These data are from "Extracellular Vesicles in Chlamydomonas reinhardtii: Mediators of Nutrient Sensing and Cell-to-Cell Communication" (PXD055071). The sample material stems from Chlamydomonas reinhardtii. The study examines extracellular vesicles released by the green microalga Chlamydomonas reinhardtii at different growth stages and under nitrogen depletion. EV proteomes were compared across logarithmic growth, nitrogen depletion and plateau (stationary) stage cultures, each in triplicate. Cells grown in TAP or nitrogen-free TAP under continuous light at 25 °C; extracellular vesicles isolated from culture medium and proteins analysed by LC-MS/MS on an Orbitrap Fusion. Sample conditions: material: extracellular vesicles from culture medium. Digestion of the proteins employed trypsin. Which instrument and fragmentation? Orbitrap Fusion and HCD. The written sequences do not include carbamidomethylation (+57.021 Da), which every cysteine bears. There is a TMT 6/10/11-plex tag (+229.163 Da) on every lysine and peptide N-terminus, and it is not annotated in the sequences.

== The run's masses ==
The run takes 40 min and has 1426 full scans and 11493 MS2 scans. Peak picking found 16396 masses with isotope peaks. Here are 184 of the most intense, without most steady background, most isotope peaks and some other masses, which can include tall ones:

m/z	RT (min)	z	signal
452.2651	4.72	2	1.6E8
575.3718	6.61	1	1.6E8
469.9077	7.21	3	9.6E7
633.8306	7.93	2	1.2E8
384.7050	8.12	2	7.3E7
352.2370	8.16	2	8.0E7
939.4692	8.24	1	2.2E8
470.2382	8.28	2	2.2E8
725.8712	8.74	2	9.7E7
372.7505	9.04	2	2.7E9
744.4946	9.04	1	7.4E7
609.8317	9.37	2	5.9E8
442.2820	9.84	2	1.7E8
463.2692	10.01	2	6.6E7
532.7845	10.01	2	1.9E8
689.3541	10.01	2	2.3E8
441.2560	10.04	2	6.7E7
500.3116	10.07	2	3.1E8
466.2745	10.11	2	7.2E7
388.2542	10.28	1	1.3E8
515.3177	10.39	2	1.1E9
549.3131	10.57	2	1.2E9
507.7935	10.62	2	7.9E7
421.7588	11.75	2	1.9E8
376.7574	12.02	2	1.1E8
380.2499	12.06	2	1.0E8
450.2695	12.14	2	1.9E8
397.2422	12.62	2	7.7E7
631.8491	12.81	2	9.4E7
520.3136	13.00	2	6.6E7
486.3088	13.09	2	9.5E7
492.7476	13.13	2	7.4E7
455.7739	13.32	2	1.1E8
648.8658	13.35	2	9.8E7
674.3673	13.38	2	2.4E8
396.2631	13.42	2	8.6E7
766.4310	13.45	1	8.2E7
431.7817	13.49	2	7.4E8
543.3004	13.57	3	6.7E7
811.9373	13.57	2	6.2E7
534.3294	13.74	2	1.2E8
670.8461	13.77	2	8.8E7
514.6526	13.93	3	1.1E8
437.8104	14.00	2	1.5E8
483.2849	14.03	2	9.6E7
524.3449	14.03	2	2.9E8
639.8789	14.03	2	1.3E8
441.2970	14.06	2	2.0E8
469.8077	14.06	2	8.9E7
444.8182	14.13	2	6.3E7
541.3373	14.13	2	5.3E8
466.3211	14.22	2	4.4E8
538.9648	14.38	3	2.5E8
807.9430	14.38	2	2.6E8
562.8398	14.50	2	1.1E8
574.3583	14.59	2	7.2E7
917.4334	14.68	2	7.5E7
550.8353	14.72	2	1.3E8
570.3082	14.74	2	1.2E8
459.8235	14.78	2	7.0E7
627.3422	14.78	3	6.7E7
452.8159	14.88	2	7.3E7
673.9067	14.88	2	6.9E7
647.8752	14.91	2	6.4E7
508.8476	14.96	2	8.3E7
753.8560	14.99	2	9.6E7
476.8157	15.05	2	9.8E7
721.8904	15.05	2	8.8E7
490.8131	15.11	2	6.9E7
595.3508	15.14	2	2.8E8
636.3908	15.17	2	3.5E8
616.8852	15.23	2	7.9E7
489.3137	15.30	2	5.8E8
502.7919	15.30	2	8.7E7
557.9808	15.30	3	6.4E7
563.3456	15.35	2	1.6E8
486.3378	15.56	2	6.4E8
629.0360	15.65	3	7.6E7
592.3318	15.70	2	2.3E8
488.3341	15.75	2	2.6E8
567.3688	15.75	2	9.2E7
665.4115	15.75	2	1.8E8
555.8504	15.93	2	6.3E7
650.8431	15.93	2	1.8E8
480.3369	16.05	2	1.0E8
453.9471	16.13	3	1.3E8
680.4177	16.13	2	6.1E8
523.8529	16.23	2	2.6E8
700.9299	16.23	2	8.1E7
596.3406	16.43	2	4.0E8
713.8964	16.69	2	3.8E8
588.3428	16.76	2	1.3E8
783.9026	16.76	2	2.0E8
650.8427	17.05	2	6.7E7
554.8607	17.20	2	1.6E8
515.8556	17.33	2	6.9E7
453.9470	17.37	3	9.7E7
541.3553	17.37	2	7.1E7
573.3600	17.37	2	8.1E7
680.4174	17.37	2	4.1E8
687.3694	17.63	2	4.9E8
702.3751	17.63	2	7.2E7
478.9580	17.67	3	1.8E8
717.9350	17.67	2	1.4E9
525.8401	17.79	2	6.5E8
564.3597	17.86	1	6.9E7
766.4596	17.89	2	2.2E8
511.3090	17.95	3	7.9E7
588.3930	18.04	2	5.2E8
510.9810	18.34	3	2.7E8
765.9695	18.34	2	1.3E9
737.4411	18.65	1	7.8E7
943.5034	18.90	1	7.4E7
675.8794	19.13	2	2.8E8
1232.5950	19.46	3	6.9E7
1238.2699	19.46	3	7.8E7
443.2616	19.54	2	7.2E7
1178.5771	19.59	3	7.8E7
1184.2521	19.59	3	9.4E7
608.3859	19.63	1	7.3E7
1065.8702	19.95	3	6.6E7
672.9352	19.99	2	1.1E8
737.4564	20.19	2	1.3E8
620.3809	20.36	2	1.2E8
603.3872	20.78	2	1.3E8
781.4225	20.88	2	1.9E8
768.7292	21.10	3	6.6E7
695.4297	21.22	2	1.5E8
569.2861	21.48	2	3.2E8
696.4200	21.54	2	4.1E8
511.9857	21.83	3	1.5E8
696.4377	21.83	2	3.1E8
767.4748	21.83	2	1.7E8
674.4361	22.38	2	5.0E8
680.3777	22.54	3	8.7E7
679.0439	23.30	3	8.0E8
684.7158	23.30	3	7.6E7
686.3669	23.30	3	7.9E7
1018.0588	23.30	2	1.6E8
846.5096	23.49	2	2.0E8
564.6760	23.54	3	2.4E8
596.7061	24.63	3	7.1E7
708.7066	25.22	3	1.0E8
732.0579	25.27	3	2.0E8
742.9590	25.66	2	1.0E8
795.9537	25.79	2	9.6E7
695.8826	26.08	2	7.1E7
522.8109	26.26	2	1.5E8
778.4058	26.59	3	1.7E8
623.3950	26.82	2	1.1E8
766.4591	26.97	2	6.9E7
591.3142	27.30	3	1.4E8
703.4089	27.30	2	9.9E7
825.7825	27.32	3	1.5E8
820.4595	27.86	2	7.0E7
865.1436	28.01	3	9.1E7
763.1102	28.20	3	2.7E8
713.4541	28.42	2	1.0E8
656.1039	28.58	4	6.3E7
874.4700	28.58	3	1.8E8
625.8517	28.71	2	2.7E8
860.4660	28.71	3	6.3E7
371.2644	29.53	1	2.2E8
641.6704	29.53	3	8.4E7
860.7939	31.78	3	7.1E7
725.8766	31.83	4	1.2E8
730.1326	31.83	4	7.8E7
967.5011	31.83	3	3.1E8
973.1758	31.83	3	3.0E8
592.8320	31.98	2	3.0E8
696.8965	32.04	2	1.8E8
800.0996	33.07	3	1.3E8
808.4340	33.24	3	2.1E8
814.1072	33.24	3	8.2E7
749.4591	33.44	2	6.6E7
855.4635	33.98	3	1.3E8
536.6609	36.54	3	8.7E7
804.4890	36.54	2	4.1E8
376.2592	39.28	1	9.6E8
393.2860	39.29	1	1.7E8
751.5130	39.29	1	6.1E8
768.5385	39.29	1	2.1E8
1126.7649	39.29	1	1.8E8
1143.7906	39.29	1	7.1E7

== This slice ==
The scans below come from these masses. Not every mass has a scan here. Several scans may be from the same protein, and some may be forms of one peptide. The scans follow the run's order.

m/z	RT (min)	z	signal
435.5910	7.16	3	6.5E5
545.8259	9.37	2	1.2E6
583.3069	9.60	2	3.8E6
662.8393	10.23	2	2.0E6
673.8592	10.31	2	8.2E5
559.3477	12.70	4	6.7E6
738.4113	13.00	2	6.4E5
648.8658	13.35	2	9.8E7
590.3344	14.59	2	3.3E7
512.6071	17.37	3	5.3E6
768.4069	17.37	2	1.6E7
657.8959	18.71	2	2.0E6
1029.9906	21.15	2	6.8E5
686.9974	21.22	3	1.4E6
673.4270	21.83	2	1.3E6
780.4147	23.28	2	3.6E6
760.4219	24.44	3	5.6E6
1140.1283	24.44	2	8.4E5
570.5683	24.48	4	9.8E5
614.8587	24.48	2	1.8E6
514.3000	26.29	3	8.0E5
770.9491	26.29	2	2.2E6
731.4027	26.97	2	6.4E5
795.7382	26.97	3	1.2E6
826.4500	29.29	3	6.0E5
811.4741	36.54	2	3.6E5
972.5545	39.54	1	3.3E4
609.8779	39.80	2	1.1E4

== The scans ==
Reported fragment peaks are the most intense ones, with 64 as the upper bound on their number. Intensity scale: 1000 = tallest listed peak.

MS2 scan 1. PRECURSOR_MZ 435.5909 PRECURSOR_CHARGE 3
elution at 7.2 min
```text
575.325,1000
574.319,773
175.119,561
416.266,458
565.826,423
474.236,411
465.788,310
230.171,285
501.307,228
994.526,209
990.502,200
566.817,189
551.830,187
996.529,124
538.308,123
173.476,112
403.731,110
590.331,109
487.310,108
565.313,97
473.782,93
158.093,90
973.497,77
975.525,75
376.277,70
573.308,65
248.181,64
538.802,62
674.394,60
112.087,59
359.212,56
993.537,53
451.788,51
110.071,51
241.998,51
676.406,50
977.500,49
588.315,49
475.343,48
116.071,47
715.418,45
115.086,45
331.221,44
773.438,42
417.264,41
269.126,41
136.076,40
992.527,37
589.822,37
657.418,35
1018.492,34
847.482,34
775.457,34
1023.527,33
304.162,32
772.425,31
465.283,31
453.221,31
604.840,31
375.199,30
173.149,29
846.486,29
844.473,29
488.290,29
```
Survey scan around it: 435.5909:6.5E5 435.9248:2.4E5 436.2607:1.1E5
Marked peaks:
175.119 → y1+
304.162 → y2+
375.199 → y3+
416.266 → y5++
473.782 → y6++
359.212 → b1+
474.236 → b2+
573.308 → b3+
465.788 → b4++
501.307 → b5++
565.826 → b6++
158.093 → y1-NH3+
331.221 → a1+
657.418 → internal VKAE
112.087 → imm(R-NH3)
230.171 → whole tag
Sequence: EDVKAER
Confidence: probable, 90%
Alternative assignments: none found
Source protein: ABC transporter domain-containing protein (CHLRE_14g618400v5, A0A2K3CXR7)

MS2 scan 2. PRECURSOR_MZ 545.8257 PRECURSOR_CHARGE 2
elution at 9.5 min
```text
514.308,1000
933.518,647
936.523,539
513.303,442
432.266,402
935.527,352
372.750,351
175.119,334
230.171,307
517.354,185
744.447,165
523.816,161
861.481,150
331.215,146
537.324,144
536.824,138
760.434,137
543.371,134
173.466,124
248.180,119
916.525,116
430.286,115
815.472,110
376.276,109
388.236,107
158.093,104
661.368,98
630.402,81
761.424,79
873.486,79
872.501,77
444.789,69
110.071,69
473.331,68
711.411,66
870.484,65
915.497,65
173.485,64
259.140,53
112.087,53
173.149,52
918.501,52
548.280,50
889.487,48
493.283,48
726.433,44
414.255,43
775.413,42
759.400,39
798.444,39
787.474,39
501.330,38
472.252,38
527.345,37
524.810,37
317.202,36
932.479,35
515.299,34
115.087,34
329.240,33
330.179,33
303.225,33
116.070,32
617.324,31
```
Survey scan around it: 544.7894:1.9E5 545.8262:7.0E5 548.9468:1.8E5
Marked peaks:
175.119 → y1+
548.280 → y5+
661.368 → y6+
760.434 → y7+
331.215 → b1+
430.286 → b2+
543.371 → b3+
630.402 → b4+
744.447 → b5+
815.472 → b6+
916.525 → b7+
158.093 → y1-NH3+
259.140 → y2-NH3+
330.179 → y3-NH3+
726.433 → b5-H2O+
303.225 → a1+
536.824 → p-H2O++
112.087 → imm(R-NH3)
230.171 → whole tag
537.324 → p-H2O++ 13C
Sequence: TVISNATR
Confidence: confident, 99%
Alternative assignments: none found
Source protein: prolycopene isomerase (CHLRE_16g651923v5, A0A2K3CSZ6)

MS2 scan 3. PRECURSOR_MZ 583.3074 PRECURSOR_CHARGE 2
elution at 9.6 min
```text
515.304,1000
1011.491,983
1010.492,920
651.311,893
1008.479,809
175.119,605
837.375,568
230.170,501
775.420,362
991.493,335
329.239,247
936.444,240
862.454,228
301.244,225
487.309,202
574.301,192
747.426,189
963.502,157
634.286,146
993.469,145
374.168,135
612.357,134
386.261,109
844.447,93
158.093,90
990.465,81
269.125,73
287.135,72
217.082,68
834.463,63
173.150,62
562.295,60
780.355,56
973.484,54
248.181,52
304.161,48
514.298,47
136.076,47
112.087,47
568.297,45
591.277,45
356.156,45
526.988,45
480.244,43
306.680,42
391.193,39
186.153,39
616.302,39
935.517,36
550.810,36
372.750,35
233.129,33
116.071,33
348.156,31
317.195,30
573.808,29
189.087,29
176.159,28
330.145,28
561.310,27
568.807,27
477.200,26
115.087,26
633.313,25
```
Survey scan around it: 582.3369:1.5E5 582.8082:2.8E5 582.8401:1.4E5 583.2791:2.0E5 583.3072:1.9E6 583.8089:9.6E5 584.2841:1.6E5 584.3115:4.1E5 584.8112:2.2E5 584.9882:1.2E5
Marked peaks:
175.119 → y1+
304.161 → y2+
391.193 → y3+
651.311 → y5+
780.355 → y6+
837.375 → y7+
329.239 → b1+
386.261 → b2+
515.304 → b3+
612.357 → b4+
775.420 → b5+
862.454 → b6+
991.493 → b7+
158.093 → y1-NH3+
287.135 → y2-NH3+
374.168 → y3-NH3+
634.286 → y5-NH3+
844.447 → b6-H2O+
973.484 → b7-H2O+
301.244 → a1+
487.309 → a3+
747.426 → a5+
834.463 → a6+
963.502 → a7+
574.301 → p-H2O++
189.087 → internal SE-CO
217.082 → internal SE
330.145 → internal PYS-H2O
348.156 → internal PYS
477.200 → internal EPYS
112.087 → imm(R-NH3)
136.076 → imm(Y)
230.170 → whole tag
Sequence: VGEPYSER
Confidence: probable, 95%
Alternative assignments: none found
Source protein: Chitinase (CHLRE_01g002787v5, A0A2K3E4S5)

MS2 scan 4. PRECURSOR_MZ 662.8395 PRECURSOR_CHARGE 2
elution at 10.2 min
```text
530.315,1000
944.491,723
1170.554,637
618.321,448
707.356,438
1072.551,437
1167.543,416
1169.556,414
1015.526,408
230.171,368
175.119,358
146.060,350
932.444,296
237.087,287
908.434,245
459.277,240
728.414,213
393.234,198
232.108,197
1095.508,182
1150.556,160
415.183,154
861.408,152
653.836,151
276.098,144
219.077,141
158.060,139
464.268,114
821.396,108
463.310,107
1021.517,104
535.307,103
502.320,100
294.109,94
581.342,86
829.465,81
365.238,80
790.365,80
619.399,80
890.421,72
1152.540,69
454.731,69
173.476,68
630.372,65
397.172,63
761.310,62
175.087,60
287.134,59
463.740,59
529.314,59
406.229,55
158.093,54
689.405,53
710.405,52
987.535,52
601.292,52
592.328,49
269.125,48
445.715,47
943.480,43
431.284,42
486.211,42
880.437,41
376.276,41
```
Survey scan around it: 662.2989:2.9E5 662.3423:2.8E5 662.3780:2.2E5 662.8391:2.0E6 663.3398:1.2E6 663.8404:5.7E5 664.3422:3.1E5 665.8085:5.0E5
Marked peaks:
175.119 → y1+
618.321 → y5+
790.365 → y7+
861.408 → y8+
932.444 → y9+
393.234 → b1+
464.268 → b2+
535.307 → b3+
592.328 → b4+
707.356 → b5+
821.396 → b6+
908.434 → b7+
1021.517 → b8+
1150.556 → b9+
158.093 → y1-NH3+
287.134 → y2-NH3+
601.292 → y5-NH3+
890.421 → b7-H2O+
365.238 → a1+
880.437 → a7+
653.836 → p-H2O++
230.171 → whole tag
Sequence: YAAGDNSLER
Confidence: confident, 99%
Alternative assignments: none found
Source protein: Protein kinase domain-containing protein (CHLRE_10g457700v5, A0A2K3DBM5)

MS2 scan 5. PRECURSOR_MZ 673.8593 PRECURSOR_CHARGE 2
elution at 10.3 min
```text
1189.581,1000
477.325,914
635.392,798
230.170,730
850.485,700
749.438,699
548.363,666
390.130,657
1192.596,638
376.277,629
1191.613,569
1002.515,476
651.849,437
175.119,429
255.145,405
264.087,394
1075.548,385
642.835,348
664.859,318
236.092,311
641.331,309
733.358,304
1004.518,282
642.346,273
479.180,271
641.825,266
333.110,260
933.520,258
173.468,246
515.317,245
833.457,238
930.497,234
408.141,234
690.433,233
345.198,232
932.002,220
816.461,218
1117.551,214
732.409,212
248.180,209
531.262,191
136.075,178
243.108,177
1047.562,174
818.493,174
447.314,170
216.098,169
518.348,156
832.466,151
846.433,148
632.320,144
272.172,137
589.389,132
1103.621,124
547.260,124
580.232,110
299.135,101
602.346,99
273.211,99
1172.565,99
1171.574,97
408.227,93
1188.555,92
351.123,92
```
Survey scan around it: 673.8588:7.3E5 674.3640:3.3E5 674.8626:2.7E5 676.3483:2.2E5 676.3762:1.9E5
Marked peaks:
175.119 → y1+
272.172 → y2+
816.461 → y8+
1002.515 → y10+
345.198 → b1+
531.262 → b3+
632.320 → b4+
733.358 → b5+
846.433 → b6+
1004.518 → b8+
1075.548 → b9+
255.145 → y2-NH3+
664.859 → p-H2O++
230.170 → whole tag
Sequence: DGETTLTGAPR
Confidence: confident, 99%
Alternative assignments: none found
Source protein: NADH:ubiquinone oxidoreductase 24 kD subunit (CHLRE_10g450400v5, Q6V9B3)

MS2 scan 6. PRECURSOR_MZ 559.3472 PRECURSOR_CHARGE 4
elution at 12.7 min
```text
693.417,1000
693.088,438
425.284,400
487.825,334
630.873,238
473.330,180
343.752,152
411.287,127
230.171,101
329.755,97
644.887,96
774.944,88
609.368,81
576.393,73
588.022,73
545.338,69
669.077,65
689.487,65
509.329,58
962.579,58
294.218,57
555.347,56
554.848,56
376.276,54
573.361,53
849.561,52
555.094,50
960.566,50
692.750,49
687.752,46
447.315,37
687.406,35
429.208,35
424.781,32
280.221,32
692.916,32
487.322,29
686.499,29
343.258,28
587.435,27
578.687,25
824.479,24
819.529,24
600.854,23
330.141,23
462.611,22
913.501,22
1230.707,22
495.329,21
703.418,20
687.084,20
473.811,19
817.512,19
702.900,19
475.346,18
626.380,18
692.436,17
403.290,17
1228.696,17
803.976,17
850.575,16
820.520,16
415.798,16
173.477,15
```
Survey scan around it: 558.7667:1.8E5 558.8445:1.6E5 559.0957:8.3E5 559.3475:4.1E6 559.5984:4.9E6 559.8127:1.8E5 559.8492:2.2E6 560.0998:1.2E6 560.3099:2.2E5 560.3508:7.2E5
Marked peaks:
376.276 → y1+
473.330 → y2+
415.798 → y3++
487.825 → y5++
545.338 → y6++
609.368 → y7++
644.887 → y8++
693.417 → y9++
462.611 → y9+++
774.944 → y10++
824.479 → y11++
587.435 → b1+
294.218 → b1++
686.499 → b2+
343.752 → b2++
849.561 → b3+
425.284 → b3++
473.811 → b4++
509.329 → b5++
573.361 → b6++
630.873 → b7++
702.900 → b9++
588.022 → b10+++
600.854 → y7-NH3++
554.848 → p-H2O++++
555.094 → p-NH3++++
230.171 → whole tag
555.347 → p-NH3++++ 13C
Sequence: KVYPAQDGSKPK
Confidence: confident, 99%
Alternative assignments: none found
Source protein: ABC transporter domain-containing protein (CHLRE_14g618400v5, A0A2K3CXR7)

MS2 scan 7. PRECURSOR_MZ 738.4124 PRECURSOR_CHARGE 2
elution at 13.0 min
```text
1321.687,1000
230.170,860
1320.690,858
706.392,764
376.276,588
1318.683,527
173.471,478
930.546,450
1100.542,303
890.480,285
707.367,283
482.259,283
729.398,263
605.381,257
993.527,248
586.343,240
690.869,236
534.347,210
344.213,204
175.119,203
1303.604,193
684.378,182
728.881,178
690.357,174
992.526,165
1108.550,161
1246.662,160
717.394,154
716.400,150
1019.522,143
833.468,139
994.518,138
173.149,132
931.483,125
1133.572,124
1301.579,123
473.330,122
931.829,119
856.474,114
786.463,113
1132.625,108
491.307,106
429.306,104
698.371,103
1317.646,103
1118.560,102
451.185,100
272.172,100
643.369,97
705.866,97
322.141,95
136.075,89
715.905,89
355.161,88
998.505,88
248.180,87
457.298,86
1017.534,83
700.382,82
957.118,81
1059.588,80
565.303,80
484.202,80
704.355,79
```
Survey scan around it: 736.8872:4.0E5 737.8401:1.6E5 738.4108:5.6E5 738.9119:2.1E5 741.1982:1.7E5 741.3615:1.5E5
Marked peaks:
376.276 → y1+
491.307 → y2+
833.468 → y6+
890.480 → y7+
1019.522 → y8+
344.213 → b1+
457.298 → b2+
586.343 → b3+
643.369 → b4+
700.382 → b5+
856.474 → b7+
1100.542 → b9+
429.306 → a2+
729.398 → p-H2O++
230.170 → whole tag
Sequence: NLEGGGVEDK
Confidence: confident, 99%
Alternative assignments: none found
Source protein: Uncharacterized protein (CHLRE_16g657550v5, A0A2K3CTA4)

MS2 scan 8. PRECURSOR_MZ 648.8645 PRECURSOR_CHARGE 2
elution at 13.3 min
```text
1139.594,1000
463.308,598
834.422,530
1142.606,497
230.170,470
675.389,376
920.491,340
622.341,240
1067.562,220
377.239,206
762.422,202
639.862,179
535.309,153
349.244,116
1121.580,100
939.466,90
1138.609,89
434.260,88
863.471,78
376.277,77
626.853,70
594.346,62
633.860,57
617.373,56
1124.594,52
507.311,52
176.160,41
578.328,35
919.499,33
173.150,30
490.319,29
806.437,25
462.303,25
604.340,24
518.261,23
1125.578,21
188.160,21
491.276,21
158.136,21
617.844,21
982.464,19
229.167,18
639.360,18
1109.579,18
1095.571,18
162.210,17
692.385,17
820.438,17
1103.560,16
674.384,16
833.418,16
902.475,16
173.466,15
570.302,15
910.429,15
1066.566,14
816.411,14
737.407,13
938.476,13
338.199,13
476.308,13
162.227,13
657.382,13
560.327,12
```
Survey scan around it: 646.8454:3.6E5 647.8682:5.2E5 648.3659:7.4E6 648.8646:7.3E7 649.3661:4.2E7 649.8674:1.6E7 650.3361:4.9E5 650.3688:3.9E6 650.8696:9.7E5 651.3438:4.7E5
Marked peaks:
376.277 → y1+
463.308 → y2+
675.389 → y4+
338.199 → y4++
762.422 → y5+
863.471 → y6+
920.491 → y7+
377.239 → b1+
434.260 → b2+
535.309 → b3+
622.341 → b4+
834.422 → b6+
560.327 → y3-H2O+
657.382 → y4-H2O+
902.475 → y7-H2O+
816.411 → b6-H2O+
349.244 → a1+
507.311 → a3+
594.346 → a4+
639.862 → p-H2O++
230.170 → whole tag
Sequence: FGTSPDSK
Confidence: confident, 99%
Alternative assignments: none found
Source protein: Carbonic anhydrase 1 (CAH1, P20507) (or a close relative)

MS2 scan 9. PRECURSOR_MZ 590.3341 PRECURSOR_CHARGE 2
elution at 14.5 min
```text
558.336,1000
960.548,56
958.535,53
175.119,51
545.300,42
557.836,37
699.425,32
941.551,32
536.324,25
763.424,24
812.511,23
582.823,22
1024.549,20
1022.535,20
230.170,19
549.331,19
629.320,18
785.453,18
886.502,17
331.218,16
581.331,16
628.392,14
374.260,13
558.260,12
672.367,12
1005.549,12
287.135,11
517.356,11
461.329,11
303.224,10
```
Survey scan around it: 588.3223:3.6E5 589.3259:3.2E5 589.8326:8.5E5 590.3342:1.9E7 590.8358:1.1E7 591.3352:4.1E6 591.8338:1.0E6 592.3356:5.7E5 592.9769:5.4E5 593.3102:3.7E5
Marked peaks:
175.119 → y1+
331.218 → b1+
763.424 → b5+
1005.549 → b7+
287.135 → y2-NH3+
672.367 → y6-CH4SO+
785.453 → y7-CH4SO+
699.425 → b5-CH4SO+
812.511 → b6-CH4SO+
941.551 → b7-CH4SO+
303.224 → a1+
517.356 → a3+
558.336 → p-CH4SO++
581.331 → p-H2O++
230.170 → whole tag
Sequence: TLTM(+15.99)AIER
Confidence: probable, 90%
Alternative assignments: none found
Source protein: ABC transporter domain-containing protein (CHLRE_14g618400v5, A0A2K3CXR7)

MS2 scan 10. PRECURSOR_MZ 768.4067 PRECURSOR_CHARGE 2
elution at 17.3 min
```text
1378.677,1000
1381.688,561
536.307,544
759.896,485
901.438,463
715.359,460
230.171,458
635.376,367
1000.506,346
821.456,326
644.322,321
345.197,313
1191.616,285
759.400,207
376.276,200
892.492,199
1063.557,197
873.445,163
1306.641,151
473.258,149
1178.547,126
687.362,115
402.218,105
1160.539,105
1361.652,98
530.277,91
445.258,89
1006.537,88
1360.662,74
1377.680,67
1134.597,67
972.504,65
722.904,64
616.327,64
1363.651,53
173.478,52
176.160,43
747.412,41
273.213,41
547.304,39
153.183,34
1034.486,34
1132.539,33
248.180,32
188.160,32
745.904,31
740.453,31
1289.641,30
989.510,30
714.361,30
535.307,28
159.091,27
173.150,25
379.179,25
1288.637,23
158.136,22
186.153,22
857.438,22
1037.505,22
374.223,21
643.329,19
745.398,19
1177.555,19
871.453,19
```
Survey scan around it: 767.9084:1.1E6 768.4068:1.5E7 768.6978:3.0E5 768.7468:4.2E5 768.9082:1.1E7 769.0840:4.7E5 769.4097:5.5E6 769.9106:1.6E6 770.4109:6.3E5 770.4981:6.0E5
Marked peaks:
376.276 → y1+
536.307 → y2+
635.376 → y3+
821.456 → y4+
892.492 → y5+
1006.537 → y6+
1063.557 → y7+
1134.597 → y8+
1191.616 → y9+
345.197 → b1+
402.218 → b2+
473.258 → b3+
530.277 → b4+
644.322 → b5+
715.359 → b6+
901.438 → b7+
1000.506 → b8+
1160.539 → b9+
989.510 → y6-NH3+
374.223 → a2+
445.258 → a3+
616.327 → a5+
687.362 → a6+
873.445 → a7+
1132.539 → a9+
759.400 → p-H2O++
759.896 → p-NH3++
159.091 → imm(W)
230.171 → whole tag
Sequence: DGAGNAWVCK
Confidence: confident, 99%
Alternative assignments: none found
Source protein: Carbonic anhydrase 1 (CAH1, P20507)

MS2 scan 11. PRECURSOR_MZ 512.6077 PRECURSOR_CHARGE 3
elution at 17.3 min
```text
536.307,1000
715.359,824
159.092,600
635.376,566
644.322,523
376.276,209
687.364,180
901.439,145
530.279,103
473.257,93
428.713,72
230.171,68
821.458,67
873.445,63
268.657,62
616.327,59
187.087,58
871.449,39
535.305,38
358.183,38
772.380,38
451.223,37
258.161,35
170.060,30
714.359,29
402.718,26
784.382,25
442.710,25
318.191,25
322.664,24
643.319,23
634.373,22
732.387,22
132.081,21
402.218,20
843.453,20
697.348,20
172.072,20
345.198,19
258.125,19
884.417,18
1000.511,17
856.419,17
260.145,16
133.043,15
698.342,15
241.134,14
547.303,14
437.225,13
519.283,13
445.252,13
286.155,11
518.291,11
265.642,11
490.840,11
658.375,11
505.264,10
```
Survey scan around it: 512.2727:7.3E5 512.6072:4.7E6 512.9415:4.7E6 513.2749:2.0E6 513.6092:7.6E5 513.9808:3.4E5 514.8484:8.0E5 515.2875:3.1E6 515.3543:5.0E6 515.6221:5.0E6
The same neutral mass as scan 10, at another charge and at about the same time. Recurring here: that scan's b5+, b6+, b7+, b8+, y1+, y2+, y3+ and y4+.
Marked peaks:
376.276 → y1+
536.307 → y2+
268.657 → y2++
635.376 → y3+
318.191 → y3++
821.458 → y4+
345.198 → b1+
402.218 → b2+
473.257 → b3+
530.279 → b4+
644.322 → b5+
715.359 → b6+
901.439 → b7+
1000.511 → b8+
519.283 → y2-NH3+
260.145 → y2-NH3++
402.718 → y4-NH3++
697.348 → b6-H2O+
884.417 → b7-NH3+
616.327 → a5+
687.364 → a6+
873.445 → a7+
172.072 → internal GN
258.125 → internal AW
258.161 → internal WV-CO
286.155 → internal WV
133.043 → imm(C(cam))
159.092 → imm(W)
230.171 → whole tag
Sequence: DGAGNAWVCK
Confidence: confident, 99%
Alternative assignments: none found
Source protein: Carbonic anhydrase 1 (CAH1, P20507)

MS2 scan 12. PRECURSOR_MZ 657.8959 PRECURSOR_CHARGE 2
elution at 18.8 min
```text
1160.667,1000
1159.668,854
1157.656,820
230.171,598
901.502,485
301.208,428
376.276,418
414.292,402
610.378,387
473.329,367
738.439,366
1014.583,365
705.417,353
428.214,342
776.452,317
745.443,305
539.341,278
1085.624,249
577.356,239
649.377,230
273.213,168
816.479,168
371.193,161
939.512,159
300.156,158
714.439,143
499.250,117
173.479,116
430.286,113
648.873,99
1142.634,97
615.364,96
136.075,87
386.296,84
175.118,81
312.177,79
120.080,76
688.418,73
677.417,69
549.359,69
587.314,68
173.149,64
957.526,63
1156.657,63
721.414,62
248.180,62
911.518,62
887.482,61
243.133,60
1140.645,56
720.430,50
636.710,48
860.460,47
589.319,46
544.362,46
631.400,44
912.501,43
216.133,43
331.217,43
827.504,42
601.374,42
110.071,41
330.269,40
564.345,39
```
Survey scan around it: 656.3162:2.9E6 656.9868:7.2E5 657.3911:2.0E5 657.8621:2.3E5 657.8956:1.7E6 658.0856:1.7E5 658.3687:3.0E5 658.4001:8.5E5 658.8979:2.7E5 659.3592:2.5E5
Marked peaks:
376.276 → y1+
539.341 → y2+
610.378 → y3+
738.439 → y4+
901.502 → y5+
1014.583 → y6+
301.208 → b1+
414.292 → b2+
577.356 → b3+
705.417 → b4+
776.452 → b5+
939.512 → b6+
720.430 → y4-H2O+
721.414 → y4-NH3+
273.213 → a1+
386.296 → a2+
549.359 → a3+
677.417 → a4+
911.518 → a6+
649.377 → p-NH3++
136.075 → imm(Y)
230.171 → whole tag
Sequence: ALYQAYK
Confidence: probable, 95%
Alternative assignments: none found
Source protein: Chitinase (CHLRE_01g002787v5, A0A2K3E4S5)

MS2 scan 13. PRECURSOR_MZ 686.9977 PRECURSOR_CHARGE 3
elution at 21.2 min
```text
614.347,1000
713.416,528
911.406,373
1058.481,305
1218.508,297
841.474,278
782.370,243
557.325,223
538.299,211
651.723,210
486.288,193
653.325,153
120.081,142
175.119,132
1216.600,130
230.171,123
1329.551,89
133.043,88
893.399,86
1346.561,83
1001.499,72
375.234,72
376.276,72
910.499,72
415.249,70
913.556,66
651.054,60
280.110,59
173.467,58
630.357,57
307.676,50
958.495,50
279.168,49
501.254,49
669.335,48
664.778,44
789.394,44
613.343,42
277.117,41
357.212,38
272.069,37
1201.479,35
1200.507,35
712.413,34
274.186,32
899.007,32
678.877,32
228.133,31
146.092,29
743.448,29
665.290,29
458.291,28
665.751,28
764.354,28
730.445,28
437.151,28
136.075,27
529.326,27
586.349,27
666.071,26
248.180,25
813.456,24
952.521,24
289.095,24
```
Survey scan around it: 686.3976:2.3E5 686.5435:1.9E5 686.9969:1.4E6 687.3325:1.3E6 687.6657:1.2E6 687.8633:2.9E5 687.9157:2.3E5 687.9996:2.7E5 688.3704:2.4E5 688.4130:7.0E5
Marked peaks:
175.119 → y1+
274.186 → y2+
375.234 → y3+
538.299 → y4+
653.325 → y5+
782.370 → y6+
911.406 → y7+
1058.481 → y8+
1218.508 → y9+
1346.561 → y10+
415.249 → b2+
486.288 → b3+
557.325 → b4+
614.347 → b5+
713.416 → b6+
841.474 → b7+
1001.499 → b8+
764.354 → y6-H2O+
893.399 → y7-H2O+
1200.507 → y9-H2O+
1201.479 → y9-NH3+
1329.551 → y10-NH3+
664.778 → y10-H2O++
458.291 → a3+
586.349 → a5+
228.133 → internal VQ
277.117 → internal FE
289.095 → internal QC
437.151 → internal CFE
120.081 → imm(F)
133.043 → imm(C(cam))
136.075 → imm(Y)
230.171 → whole tag
Sequence: GQAAGVQCFEEDYTVR
Confidence: confident, 99%
Alternative assignments: none found
Source protein: Chitinase (CHLRE_01g002787v5, A0A2K3E4S5)

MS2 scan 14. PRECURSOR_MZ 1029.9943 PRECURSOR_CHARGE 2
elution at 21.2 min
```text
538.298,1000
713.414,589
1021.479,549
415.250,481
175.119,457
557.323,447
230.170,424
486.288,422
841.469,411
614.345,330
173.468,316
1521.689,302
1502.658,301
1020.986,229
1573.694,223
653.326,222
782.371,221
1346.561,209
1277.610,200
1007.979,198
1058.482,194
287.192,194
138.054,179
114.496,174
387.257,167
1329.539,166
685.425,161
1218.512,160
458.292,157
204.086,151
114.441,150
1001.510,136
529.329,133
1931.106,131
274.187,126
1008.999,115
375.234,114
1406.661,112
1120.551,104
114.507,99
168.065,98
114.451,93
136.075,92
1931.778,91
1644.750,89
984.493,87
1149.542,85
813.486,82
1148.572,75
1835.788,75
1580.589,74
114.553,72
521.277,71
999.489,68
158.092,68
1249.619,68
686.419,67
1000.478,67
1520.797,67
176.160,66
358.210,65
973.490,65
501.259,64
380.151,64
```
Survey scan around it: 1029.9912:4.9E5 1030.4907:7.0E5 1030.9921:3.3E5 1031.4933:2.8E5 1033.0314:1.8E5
Same neutral mass as scan 13, in a different charge state and at about the same time. Recurring here: scan 13's y2+, y3+, y4+, y5+, y6+, y8+, y9+ and y10+.
Marked peaks:
175.119 → y1+
274.187 → y2+
375.234 → y3+
538.298 → y4+
653.326 → y5+
782.371 → y6+
1058.482 → y8+
1218.512 → y9+
1346.561 → y10+
1502.658 → y12+
1573.694 → y13+
1644.750 → y14+
287.192 → b1+
415.250 → b2+
486.288 → b3+
557.323 → b4+
614.345 → b5+
713.414 → b6+
841.469 → b7+
1001.510 → b8+
1148.572 → b9+
1277.610 → b10+
1406.661 → b11+
1521.689 → b12+
158.092 → y1-NH3+
358.210 → y3-NH3+
521.277 → y4-NH3+
1329.539 → y10-NH3+
387.257 → a2+
458.292 → a3+
529.329 → a4+
1249.619 → a10+
1020.986 → p-H2O++
1021.479 → p-NH3++
136.075 → imm(Y)
230.170 → whole tag
Sequence: GQAAGVQCFEEDYTVR
Confidence: confident, 99%
Alternative assignments: none found
Source protein: Chitinase (CHLRE_01g002787v5, A0A2K3E4S5)

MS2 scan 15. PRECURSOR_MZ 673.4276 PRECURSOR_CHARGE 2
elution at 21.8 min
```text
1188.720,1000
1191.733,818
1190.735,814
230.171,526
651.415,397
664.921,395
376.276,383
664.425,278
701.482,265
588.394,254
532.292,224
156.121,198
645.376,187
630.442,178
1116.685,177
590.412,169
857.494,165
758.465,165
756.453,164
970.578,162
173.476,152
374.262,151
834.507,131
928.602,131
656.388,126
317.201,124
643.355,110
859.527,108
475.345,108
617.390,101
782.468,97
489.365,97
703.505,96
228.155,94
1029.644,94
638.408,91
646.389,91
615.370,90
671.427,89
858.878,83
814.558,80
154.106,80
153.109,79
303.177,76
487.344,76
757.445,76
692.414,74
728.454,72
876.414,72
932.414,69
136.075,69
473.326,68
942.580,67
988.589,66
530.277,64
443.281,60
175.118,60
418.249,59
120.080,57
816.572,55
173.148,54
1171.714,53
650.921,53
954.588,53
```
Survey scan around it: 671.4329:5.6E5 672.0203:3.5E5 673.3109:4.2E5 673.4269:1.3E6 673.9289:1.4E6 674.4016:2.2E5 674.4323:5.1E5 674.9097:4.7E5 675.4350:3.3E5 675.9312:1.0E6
Marked peaks: no assignments
Sequence: no peptide assigned

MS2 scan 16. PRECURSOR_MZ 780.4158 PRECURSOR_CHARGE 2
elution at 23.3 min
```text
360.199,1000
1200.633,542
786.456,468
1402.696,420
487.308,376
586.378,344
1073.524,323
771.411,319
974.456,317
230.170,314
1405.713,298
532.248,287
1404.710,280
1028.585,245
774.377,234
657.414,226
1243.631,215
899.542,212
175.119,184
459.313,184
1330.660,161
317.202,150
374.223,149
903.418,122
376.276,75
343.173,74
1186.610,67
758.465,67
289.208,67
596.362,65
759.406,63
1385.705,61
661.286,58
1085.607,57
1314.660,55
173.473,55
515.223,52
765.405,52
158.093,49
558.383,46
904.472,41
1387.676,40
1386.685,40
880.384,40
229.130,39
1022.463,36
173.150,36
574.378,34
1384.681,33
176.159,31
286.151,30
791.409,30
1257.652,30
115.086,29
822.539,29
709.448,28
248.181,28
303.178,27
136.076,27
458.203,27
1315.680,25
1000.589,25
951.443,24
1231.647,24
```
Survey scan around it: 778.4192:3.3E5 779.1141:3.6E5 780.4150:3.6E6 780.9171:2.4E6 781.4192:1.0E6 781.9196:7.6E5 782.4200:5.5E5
Marked peaks:
175.119 → y1+
303.178 → y3+
360.199 → y4+
532.248 → y6+
661.286 → y7+
774.377 → y8+
903.418 → y9+
974.456 → y10+
1073.524 → y11+
1186.610 → y12+
1243.631 → y13+
317.202 → b1+
374.223 → b2+
487.308 → b3+
586.378 → b4+
657.414 → b5+
786.456 → b6+
899.542 → b7+
1028.585 → b8+
1085.607 → b9+
1200.633 → b10+
1257.652 → b11+
1385.705 → b13+
158.093 → y1-NH3+
229.130 → y2-NH3+
286.151 → y3-NH3+
343.173 → y4-NH3+
458.203 → y5-NH3+
515.223 → y6-NH3+
289.208 → a1+
459.313 → a3+
558.383 → a4+
758.465 → a6+
1000.589 → a8+
771.411 → p-H2O++
230.170 → whole tag
Sequence: SGIVAELEGDGGAR
Confidence: confident, 99%
Alternative assignments: none found
Source protein: Eukaryotic translation initiation factor 3 subunit L (CHLRE_17g697450v5, A0A2K3CNQ0)

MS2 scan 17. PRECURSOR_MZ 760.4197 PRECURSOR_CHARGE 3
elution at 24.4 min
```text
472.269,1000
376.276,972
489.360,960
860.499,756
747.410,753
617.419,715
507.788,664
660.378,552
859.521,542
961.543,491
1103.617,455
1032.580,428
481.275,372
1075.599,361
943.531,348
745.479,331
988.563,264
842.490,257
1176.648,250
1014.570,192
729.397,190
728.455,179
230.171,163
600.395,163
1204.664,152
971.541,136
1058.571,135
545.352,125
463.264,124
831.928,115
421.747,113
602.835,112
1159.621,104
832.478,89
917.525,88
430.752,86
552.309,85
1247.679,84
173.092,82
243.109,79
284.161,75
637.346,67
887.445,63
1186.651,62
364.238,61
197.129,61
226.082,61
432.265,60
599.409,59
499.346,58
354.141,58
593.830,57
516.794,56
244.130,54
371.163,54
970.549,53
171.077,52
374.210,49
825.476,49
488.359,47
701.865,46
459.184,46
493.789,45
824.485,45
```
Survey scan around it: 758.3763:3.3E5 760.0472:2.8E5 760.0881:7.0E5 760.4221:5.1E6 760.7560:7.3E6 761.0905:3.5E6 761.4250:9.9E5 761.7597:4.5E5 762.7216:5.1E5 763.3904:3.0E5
Marked peaks:
376.276 → y1+
489.360 → y2+
617.419 → y3+
745.479 → y4+
859.521 → y5+
988.563 → y6+
1075.599 → y7+
1176.648 → y8+
1247.679 → y9+
432.265 → b2+
545.352 → b3+
660.378 → b4+
747.410 → b5+
860.499 → b6+
961.543 → b7+
1032.580 → b8+
1103.617 → b9+
1204.664 → b10+
599.409 → y3-H2O+
600.395 → y3-NH3+
728.455 → y4-NH3+
421.747 → y5-NH3++
970.549 → y6-H2O+
971.541 → y6-NH3+
1058.571 → y7-NH3+
1159.621 → y8-NH3+
729.397 → b5-H2O+
842.490 → b6-H2O+
943.531 → b7-H2O+
1014.570 → b8-H2O+
1186.651 → b10-H2O+
173.092 → internal TA
243.109 → internal NQ
244.130 → internal TAA
459.184 → internal SENQ
230.171 → whole tag
Sequence: TTLDSLTAATSENQQLK
Confidence: confident, 99%
Alternative assignments: none found
Source protein: Uncharacterized protein (CHLRE_03g196900v5, A8IWT7)

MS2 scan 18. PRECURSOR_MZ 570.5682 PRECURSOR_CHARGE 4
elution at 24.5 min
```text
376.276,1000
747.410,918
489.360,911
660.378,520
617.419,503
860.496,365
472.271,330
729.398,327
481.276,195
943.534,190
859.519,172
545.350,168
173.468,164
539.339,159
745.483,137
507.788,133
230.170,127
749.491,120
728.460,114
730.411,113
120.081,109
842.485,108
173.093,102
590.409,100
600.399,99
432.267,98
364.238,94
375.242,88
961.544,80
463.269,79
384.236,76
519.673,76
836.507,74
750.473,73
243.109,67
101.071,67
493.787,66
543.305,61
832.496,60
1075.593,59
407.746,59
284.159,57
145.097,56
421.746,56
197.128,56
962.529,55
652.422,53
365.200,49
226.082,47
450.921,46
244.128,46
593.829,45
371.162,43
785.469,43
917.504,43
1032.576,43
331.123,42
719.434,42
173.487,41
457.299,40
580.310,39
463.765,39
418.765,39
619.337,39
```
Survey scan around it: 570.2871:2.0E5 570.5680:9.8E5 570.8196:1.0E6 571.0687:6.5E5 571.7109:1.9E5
Same neutral mass as scan 17, at another charge and at about the same time. Recurring here: scan 17's b7+, b8+, y1+, y2+, y3+, y4+, y5+ and y7+.
Marked peaks:
376.276 → y1+
489.360 → y2+
617.419 → y3+
745.483 → y4+
859.519 → y5+
1075.593 → y7+
432.267 → b2+
545.350 → b3+
660.378 → b4+
747.410 → b5+
860.496 → b6+
961.544 → b7+
1032.576 → b8+
600.399 → y3-NH3+
728.460 → y4-NH3+
421.746 → y5-NH3++
580.310 → y8-NH3++
729.398 → b5-H2O+
842.485 → b6-H2O+
943.534 → b7-H2O+
832.496 → a6+
145.097 → internal TA-CO
173.093 → internal TA
243.109 → internal NQ
244.128 → internal TAA
331.123 → internal SEN
101.071 → imm(Q)
230.170 → whole tag
Sequence: TTLDSLTAATSENQQLK
Confidence: confident, 99%
Alternative assignments: none found
Source protein: Uncharacterized protein (CHLRE_03g196900v5, A8IWT7)

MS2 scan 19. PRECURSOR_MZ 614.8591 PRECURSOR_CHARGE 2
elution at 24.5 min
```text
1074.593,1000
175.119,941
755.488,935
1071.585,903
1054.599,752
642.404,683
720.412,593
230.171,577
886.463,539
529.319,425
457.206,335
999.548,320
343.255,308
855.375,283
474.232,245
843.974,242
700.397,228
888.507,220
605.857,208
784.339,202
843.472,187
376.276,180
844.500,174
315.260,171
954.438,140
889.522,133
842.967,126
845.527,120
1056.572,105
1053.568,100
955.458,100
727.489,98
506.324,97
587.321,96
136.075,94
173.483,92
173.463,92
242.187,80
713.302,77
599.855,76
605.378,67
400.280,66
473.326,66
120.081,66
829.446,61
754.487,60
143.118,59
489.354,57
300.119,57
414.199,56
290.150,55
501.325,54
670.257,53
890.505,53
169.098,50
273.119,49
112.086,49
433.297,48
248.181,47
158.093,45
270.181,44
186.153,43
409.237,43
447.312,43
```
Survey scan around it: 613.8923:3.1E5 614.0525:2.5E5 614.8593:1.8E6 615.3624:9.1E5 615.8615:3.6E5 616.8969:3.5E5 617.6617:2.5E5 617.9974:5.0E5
Marked peaks:
175.119 → y1+
290.150 → y2+
474.232 → y4+
587.321 → y5+
700.397 → y6+
829.446 → y7+
886.463 → y8+
343.255 → b1+
400.280 → b2+
529.319 → b3+
642.404 → b4+
755.488 → b5+
1054.599 → b8+
158.093 → y1-NH3+
273.119 → y2-NH3+
457.206 → y4-NH3+
315.260 → a1+
501.325 → a3+
727.489 → a5+
605.857 → p-H2O++
300.119 → internal PSD
112.086 → imm(R-NH3)
230.171 → whole tag
Sequence: LGELLPSDR
Confidence: confident, 99%
Alternative assignments: none found
Source protein: Carbonic anhydrase 1 (CAH1, P20507) (or a close relative)

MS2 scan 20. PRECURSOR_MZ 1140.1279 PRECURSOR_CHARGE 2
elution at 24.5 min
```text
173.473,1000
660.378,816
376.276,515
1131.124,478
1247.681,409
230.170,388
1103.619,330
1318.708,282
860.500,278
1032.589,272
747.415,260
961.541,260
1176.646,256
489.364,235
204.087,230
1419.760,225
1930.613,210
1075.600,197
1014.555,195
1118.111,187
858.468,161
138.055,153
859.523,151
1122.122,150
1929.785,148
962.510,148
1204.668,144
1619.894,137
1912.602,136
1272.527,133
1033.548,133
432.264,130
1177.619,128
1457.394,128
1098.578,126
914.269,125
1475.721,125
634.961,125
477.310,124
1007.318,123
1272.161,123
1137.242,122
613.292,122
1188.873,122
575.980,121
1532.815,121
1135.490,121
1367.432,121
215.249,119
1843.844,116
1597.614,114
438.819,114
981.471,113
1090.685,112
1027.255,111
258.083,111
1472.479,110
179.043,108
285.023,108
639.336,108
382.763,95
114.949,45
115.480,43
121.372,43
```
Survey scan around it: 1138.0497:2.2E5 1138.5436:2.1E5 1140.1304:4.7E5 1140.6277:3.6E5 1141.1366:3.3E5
Same neutral mass as scan 18, in a different charge state and at about the same time. Recurring here: that scan's b5+, b6+, b7+, b8+, y1+, y2+, y5+ and y7+.
Marked peaks:
376.276 → y1+
489.364 → y2+
859.523 → y5+
1075.600 → y7+
1176.646 → y8+
1247.681 → y9+
1318.708 → y10+
1419.760 → y11+
1619.894 → y13+
432.264 → b2+
660.378 → b4+
747.415 → b5+
860.500 → b6+
961.541 → b7+
1032.589 → b8+
1103.619 → b9+
1204.668 → b10+
1014.555 → b8-H2O+
1131.124 → p-H2O++
230.170 → whole tag
Sequence: TTLDSLTAATSENQQLK
Confidence: confident, 99%
Alternative assignments: none found
Source protein: Uncharacterized protein (CHLRE_03g196900v5, A8IWT7)

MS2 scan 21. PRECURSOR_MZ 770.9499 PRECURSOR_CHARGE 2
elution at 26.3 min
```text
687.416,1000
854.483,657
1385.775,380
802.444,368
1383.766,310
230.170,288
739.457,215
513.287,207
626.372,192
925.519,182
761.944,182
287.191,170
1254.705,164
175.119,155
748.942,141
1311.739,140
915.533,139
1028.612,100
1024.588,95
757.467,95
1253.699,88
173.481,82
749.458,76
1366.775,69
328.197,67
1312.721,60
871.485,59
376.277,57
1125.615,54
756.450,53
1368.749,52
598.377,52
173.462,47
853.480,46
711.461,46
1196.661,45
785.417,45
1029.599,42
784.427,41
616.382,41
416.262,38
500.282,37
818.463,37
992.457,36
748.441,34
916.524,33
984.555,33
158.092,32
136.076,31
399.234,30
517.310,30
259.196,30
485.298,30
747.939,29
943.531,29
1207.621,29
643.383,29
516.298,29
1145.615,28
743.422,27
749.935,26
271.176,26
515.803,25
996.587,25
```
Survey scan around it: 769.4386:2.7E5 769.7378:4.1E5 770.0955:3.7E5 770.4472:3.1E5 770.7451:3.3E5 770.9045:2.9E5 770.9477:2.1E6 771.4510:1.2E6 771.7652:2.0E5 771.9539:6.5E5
Marked peaks:
175.119 → y1+
416.262 → y4+
517.310 → y5+
616.382 → y6+
687.416 → y7+
802.444 → y8+
915.533 → y9+
1028.612 → y10+
1254.705 → y12+
287.191 → b1+
513.287 → b3+
626.372 → b4+
739.457 → b5+
854.483 → b6+
925.519 → b7+
1024.588 → b8+
1253.699 → b11+
1366.775 → b12+
158.092 → y1-NH3+
271.176 → y2-NH3+
328.197 → y3-NH3+
399.234 → y4-NH3+
500.282 → y5-NH3+
784.427 → y8-H2O+
785.417 → y8-NH3+
259.196 → a1+
485.298 → a3+
598.377 → a4+
711.461 → a5+
996.587 → a8+
761.944 → p-H2O++
230.170 → whole tag
Sequence: GPELLN(+0.98)AVTAGLR
Confidence: confident, 99%
Alternative assignments: none found
Source protein: ABC transporter domain-containing protein (CHLRE_14g618400v5, A0A2K3CXR7)

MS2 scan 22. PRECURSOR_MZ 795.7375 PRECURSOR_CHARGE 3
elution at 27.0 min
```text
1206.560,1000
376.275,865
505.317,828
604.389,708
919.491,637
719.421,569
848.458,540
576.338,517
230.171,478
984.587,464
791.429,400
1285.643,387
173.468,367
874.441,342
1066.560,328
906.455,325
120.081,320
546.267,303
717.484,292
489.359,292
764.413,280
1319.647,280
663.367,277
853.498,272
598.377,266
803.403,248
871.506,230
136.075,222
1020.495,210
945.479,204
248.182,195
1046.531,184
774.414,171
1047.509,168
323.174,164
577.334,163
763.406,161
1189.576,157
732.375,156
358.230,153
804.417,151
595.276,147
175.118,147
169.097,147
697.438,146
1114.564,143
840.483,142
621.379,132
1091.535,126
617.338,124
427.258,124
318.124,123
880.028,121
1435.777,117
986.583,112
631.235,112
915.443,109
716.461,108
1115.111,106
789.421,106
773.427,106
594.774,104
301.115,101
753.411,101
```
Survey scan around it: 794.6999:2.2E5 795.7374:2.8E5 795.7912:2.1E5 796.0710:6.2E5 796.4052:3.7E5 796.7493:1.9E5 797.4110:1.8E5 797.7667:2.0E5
Marked peaks:
376.275 → y1+
505.317 → y2+
604.389 → y3+
719.421 → y4+
848.458 → y5+
919.491 → y6+
1066.560 → y7+
358.230 → b1+
576.338 → b3+
663.367 → b4+
791.429 → b5+
906.455 → b6+
1020.495 → b7+
1091.535 → b8+
1206.560 → b9+
1319.647 → b10+
301.115 → internal DNA
120.081 → imm(F)
230.171 → whole tag
Sequence: QFASQDNADLFAEDVEK
Confidence: confident, 99%
Alternative assignments: none found
Source protein: Uncharacterized protein (CHLRE_03g146487v5, A8J2W2)

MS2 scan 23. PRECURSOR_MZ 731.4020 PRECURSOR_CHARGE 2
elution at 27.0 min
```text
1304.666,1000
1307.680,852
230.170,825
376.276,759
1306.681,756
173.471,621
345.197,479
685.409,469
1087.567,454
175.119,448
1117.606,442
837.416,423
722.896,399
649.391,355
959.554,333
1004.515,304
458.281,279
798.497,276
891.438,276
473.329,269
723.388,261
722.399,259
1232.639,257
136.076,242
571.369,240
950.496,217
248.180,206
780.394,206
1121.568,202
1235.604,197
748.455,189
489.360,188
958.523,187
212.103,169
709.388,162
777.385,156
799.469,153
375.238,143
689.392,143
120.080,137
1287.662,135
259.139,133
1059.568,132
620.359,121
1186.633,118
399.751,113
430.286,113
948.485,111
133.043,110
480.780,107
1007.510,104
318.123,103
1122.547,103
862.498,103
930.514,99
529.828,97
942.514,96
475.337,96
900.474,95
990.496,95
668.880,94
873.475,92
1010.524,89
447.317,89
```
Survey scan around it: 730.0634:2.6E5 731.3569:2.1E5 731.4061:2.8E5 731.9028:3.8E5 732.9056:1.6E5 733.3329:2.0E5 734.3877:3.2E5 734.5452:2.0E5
Marked peaks:
175.119 → y1+
375.238 → y3+
777.385 → y6+
891.438 → y7+
1004.515 → y8+
1117.606 → y9+
345.197 → b1+
458.281 → b2+
571.369 → b3+
685.409 → b4+
798.497 → b5+
958.523 → b6+
1087.567 → b7+
1186.633 → b8+
259.139 → y2-NH3+
430.286 → a2+
1059.568 → a7+
722.399 → p-H2O++
722.896 → p-NH3++
133.043 → imm(C(cam))
230.170 → whole tag
Sequence: DLLNLCEVTR
Confidence: confident, 99%
Alternative assignments: none found
Source protein: Uncharacterized protein (CHLRE_03g146487v5, A8J2W2)

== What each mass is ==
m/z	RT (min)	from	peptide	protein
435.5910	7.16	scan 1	EDVKAER	ABC transporter domain-containing protein (A0A2K3CXR7)
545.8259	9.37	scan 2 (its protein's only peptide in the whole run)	TVISNATR	prolycopene isomerase (A0A2K3CSZ6) (rests on one peptide)
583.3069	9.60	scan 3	VGEPYSER	Chitinase (A0A2K3E4S5)
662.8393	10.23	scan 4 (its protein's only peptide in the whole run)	YAAGDNSLER	Protein kinase domain-containing protein (A0A2K3DBM5) (rests on one peptide)
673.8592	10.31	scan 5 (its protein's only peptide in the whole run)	DGETTLTGAPR	NADH:ubiquinone oxidoreductase 24 kD subunit (Q6V9B3) (rests on one peptide)
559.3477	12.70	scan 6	KVYPAQDGSKPK	ABC transporter domain-containing protein (A0A2K3CXR7)
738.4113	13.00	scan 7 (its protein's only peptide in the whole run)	NLEGGGVEDK	Uncharacterized protein (A0A2K3CTA4) (rests on one peptide)
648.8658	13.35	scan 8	FGTSPDSK	CAH1 (or a close relative)
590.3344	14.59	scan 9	TLTM(+15.99)AIER	ABC transporter domain-containing protein (A0A2K3CXR7)
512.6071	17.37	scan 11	DGAGNAWVCK	CAH1
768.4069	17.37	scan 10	DGAGNAWVCK	CAH1
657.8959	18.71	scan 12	ALYQAYK	Chitinase (A0A2K3E4S5)
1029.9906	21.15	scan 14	GQAAGVQCFEEDYTVR	Chitinase (A0A2K3E4S5)
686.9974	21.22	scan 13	GQAAGVQCFEEDYTVR	Chitinase (A0A2K3E4S5)
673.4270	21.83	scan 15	no label	-
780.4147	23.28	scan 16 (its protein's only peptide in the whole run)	SGIVAELEGDGGAR	Eukaryotic translation initiation factor 3 subunit L (A0A2K3CNQ0) (rests on one peptide)
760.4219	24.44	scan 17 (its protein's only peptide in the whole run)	TTLDSLTAATSENQQLK	Uncharacterized protein (A8IWT7) (rests on one peptide)
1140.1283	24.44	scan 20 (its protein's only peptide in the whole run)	TTLDSLTAATSENQQLK	Uncharacterized protein (A8IWT7) (rests on one peptide)
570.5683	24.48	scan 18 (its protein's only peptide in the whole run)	TTLDSLTAATSENQQLK	Uncharacterized protein (A8IWT7) (rests on one peptide)
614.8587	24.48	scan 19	LGELLPSDR	CAH1 (or a close relative)
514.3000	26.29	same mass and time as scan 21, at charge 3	GPELLN(+0.98)AVTAGLR	ABC transporter domain-containing protein (A0A2K3CXR7)
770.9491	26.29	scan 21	GPELLN(+0.98)AVTAGLR	ABC transporter domain-containing protein (A0A2K3CXR7)
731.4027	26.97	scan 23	DLLNLCEVTR	Uncharacterized protein (A8J2W2)
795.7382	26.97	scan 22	QFASQDNADLFAEDVEK	Uncharacterized protein (A8J2W2)
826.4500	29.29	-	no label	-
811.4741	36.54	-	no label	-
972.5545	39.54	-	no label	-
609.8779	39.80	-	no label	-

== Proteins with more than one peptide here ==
- Scans 1, 6, 9 and 21: 4 peptides of ABC transporter domain-containing protein (CHLRE_14g618400v5, A0A2K3CXR7). These scans cover residues 691-697, 720-731, 736-743 and 823-835 of its 1034 residues.
- Scans 3, 12, 13 and 14: 3 peptides of Chitinase (CHLRE_01g002787v5, A0A2K3E4S5). These scans cover residues 63-69, 128-143 and 2564-2571 of its 4346 residues.
- Scans 8, 10, 11 and 19: 3 peptides of Carbonic anhydrase 1 (CAH1, P20507). These scans cover residues 25-32, 53-62 and 242-250 of its 377 residues. 2 of the peptides could also come from a close relative.
- Scans 22 and 23: 2 peptides of Uncharacterized protein (CHLRE_03g146487v5, A8J2W2). These scans cover residues 520-529 and 1025-1041 of its 1075 residues.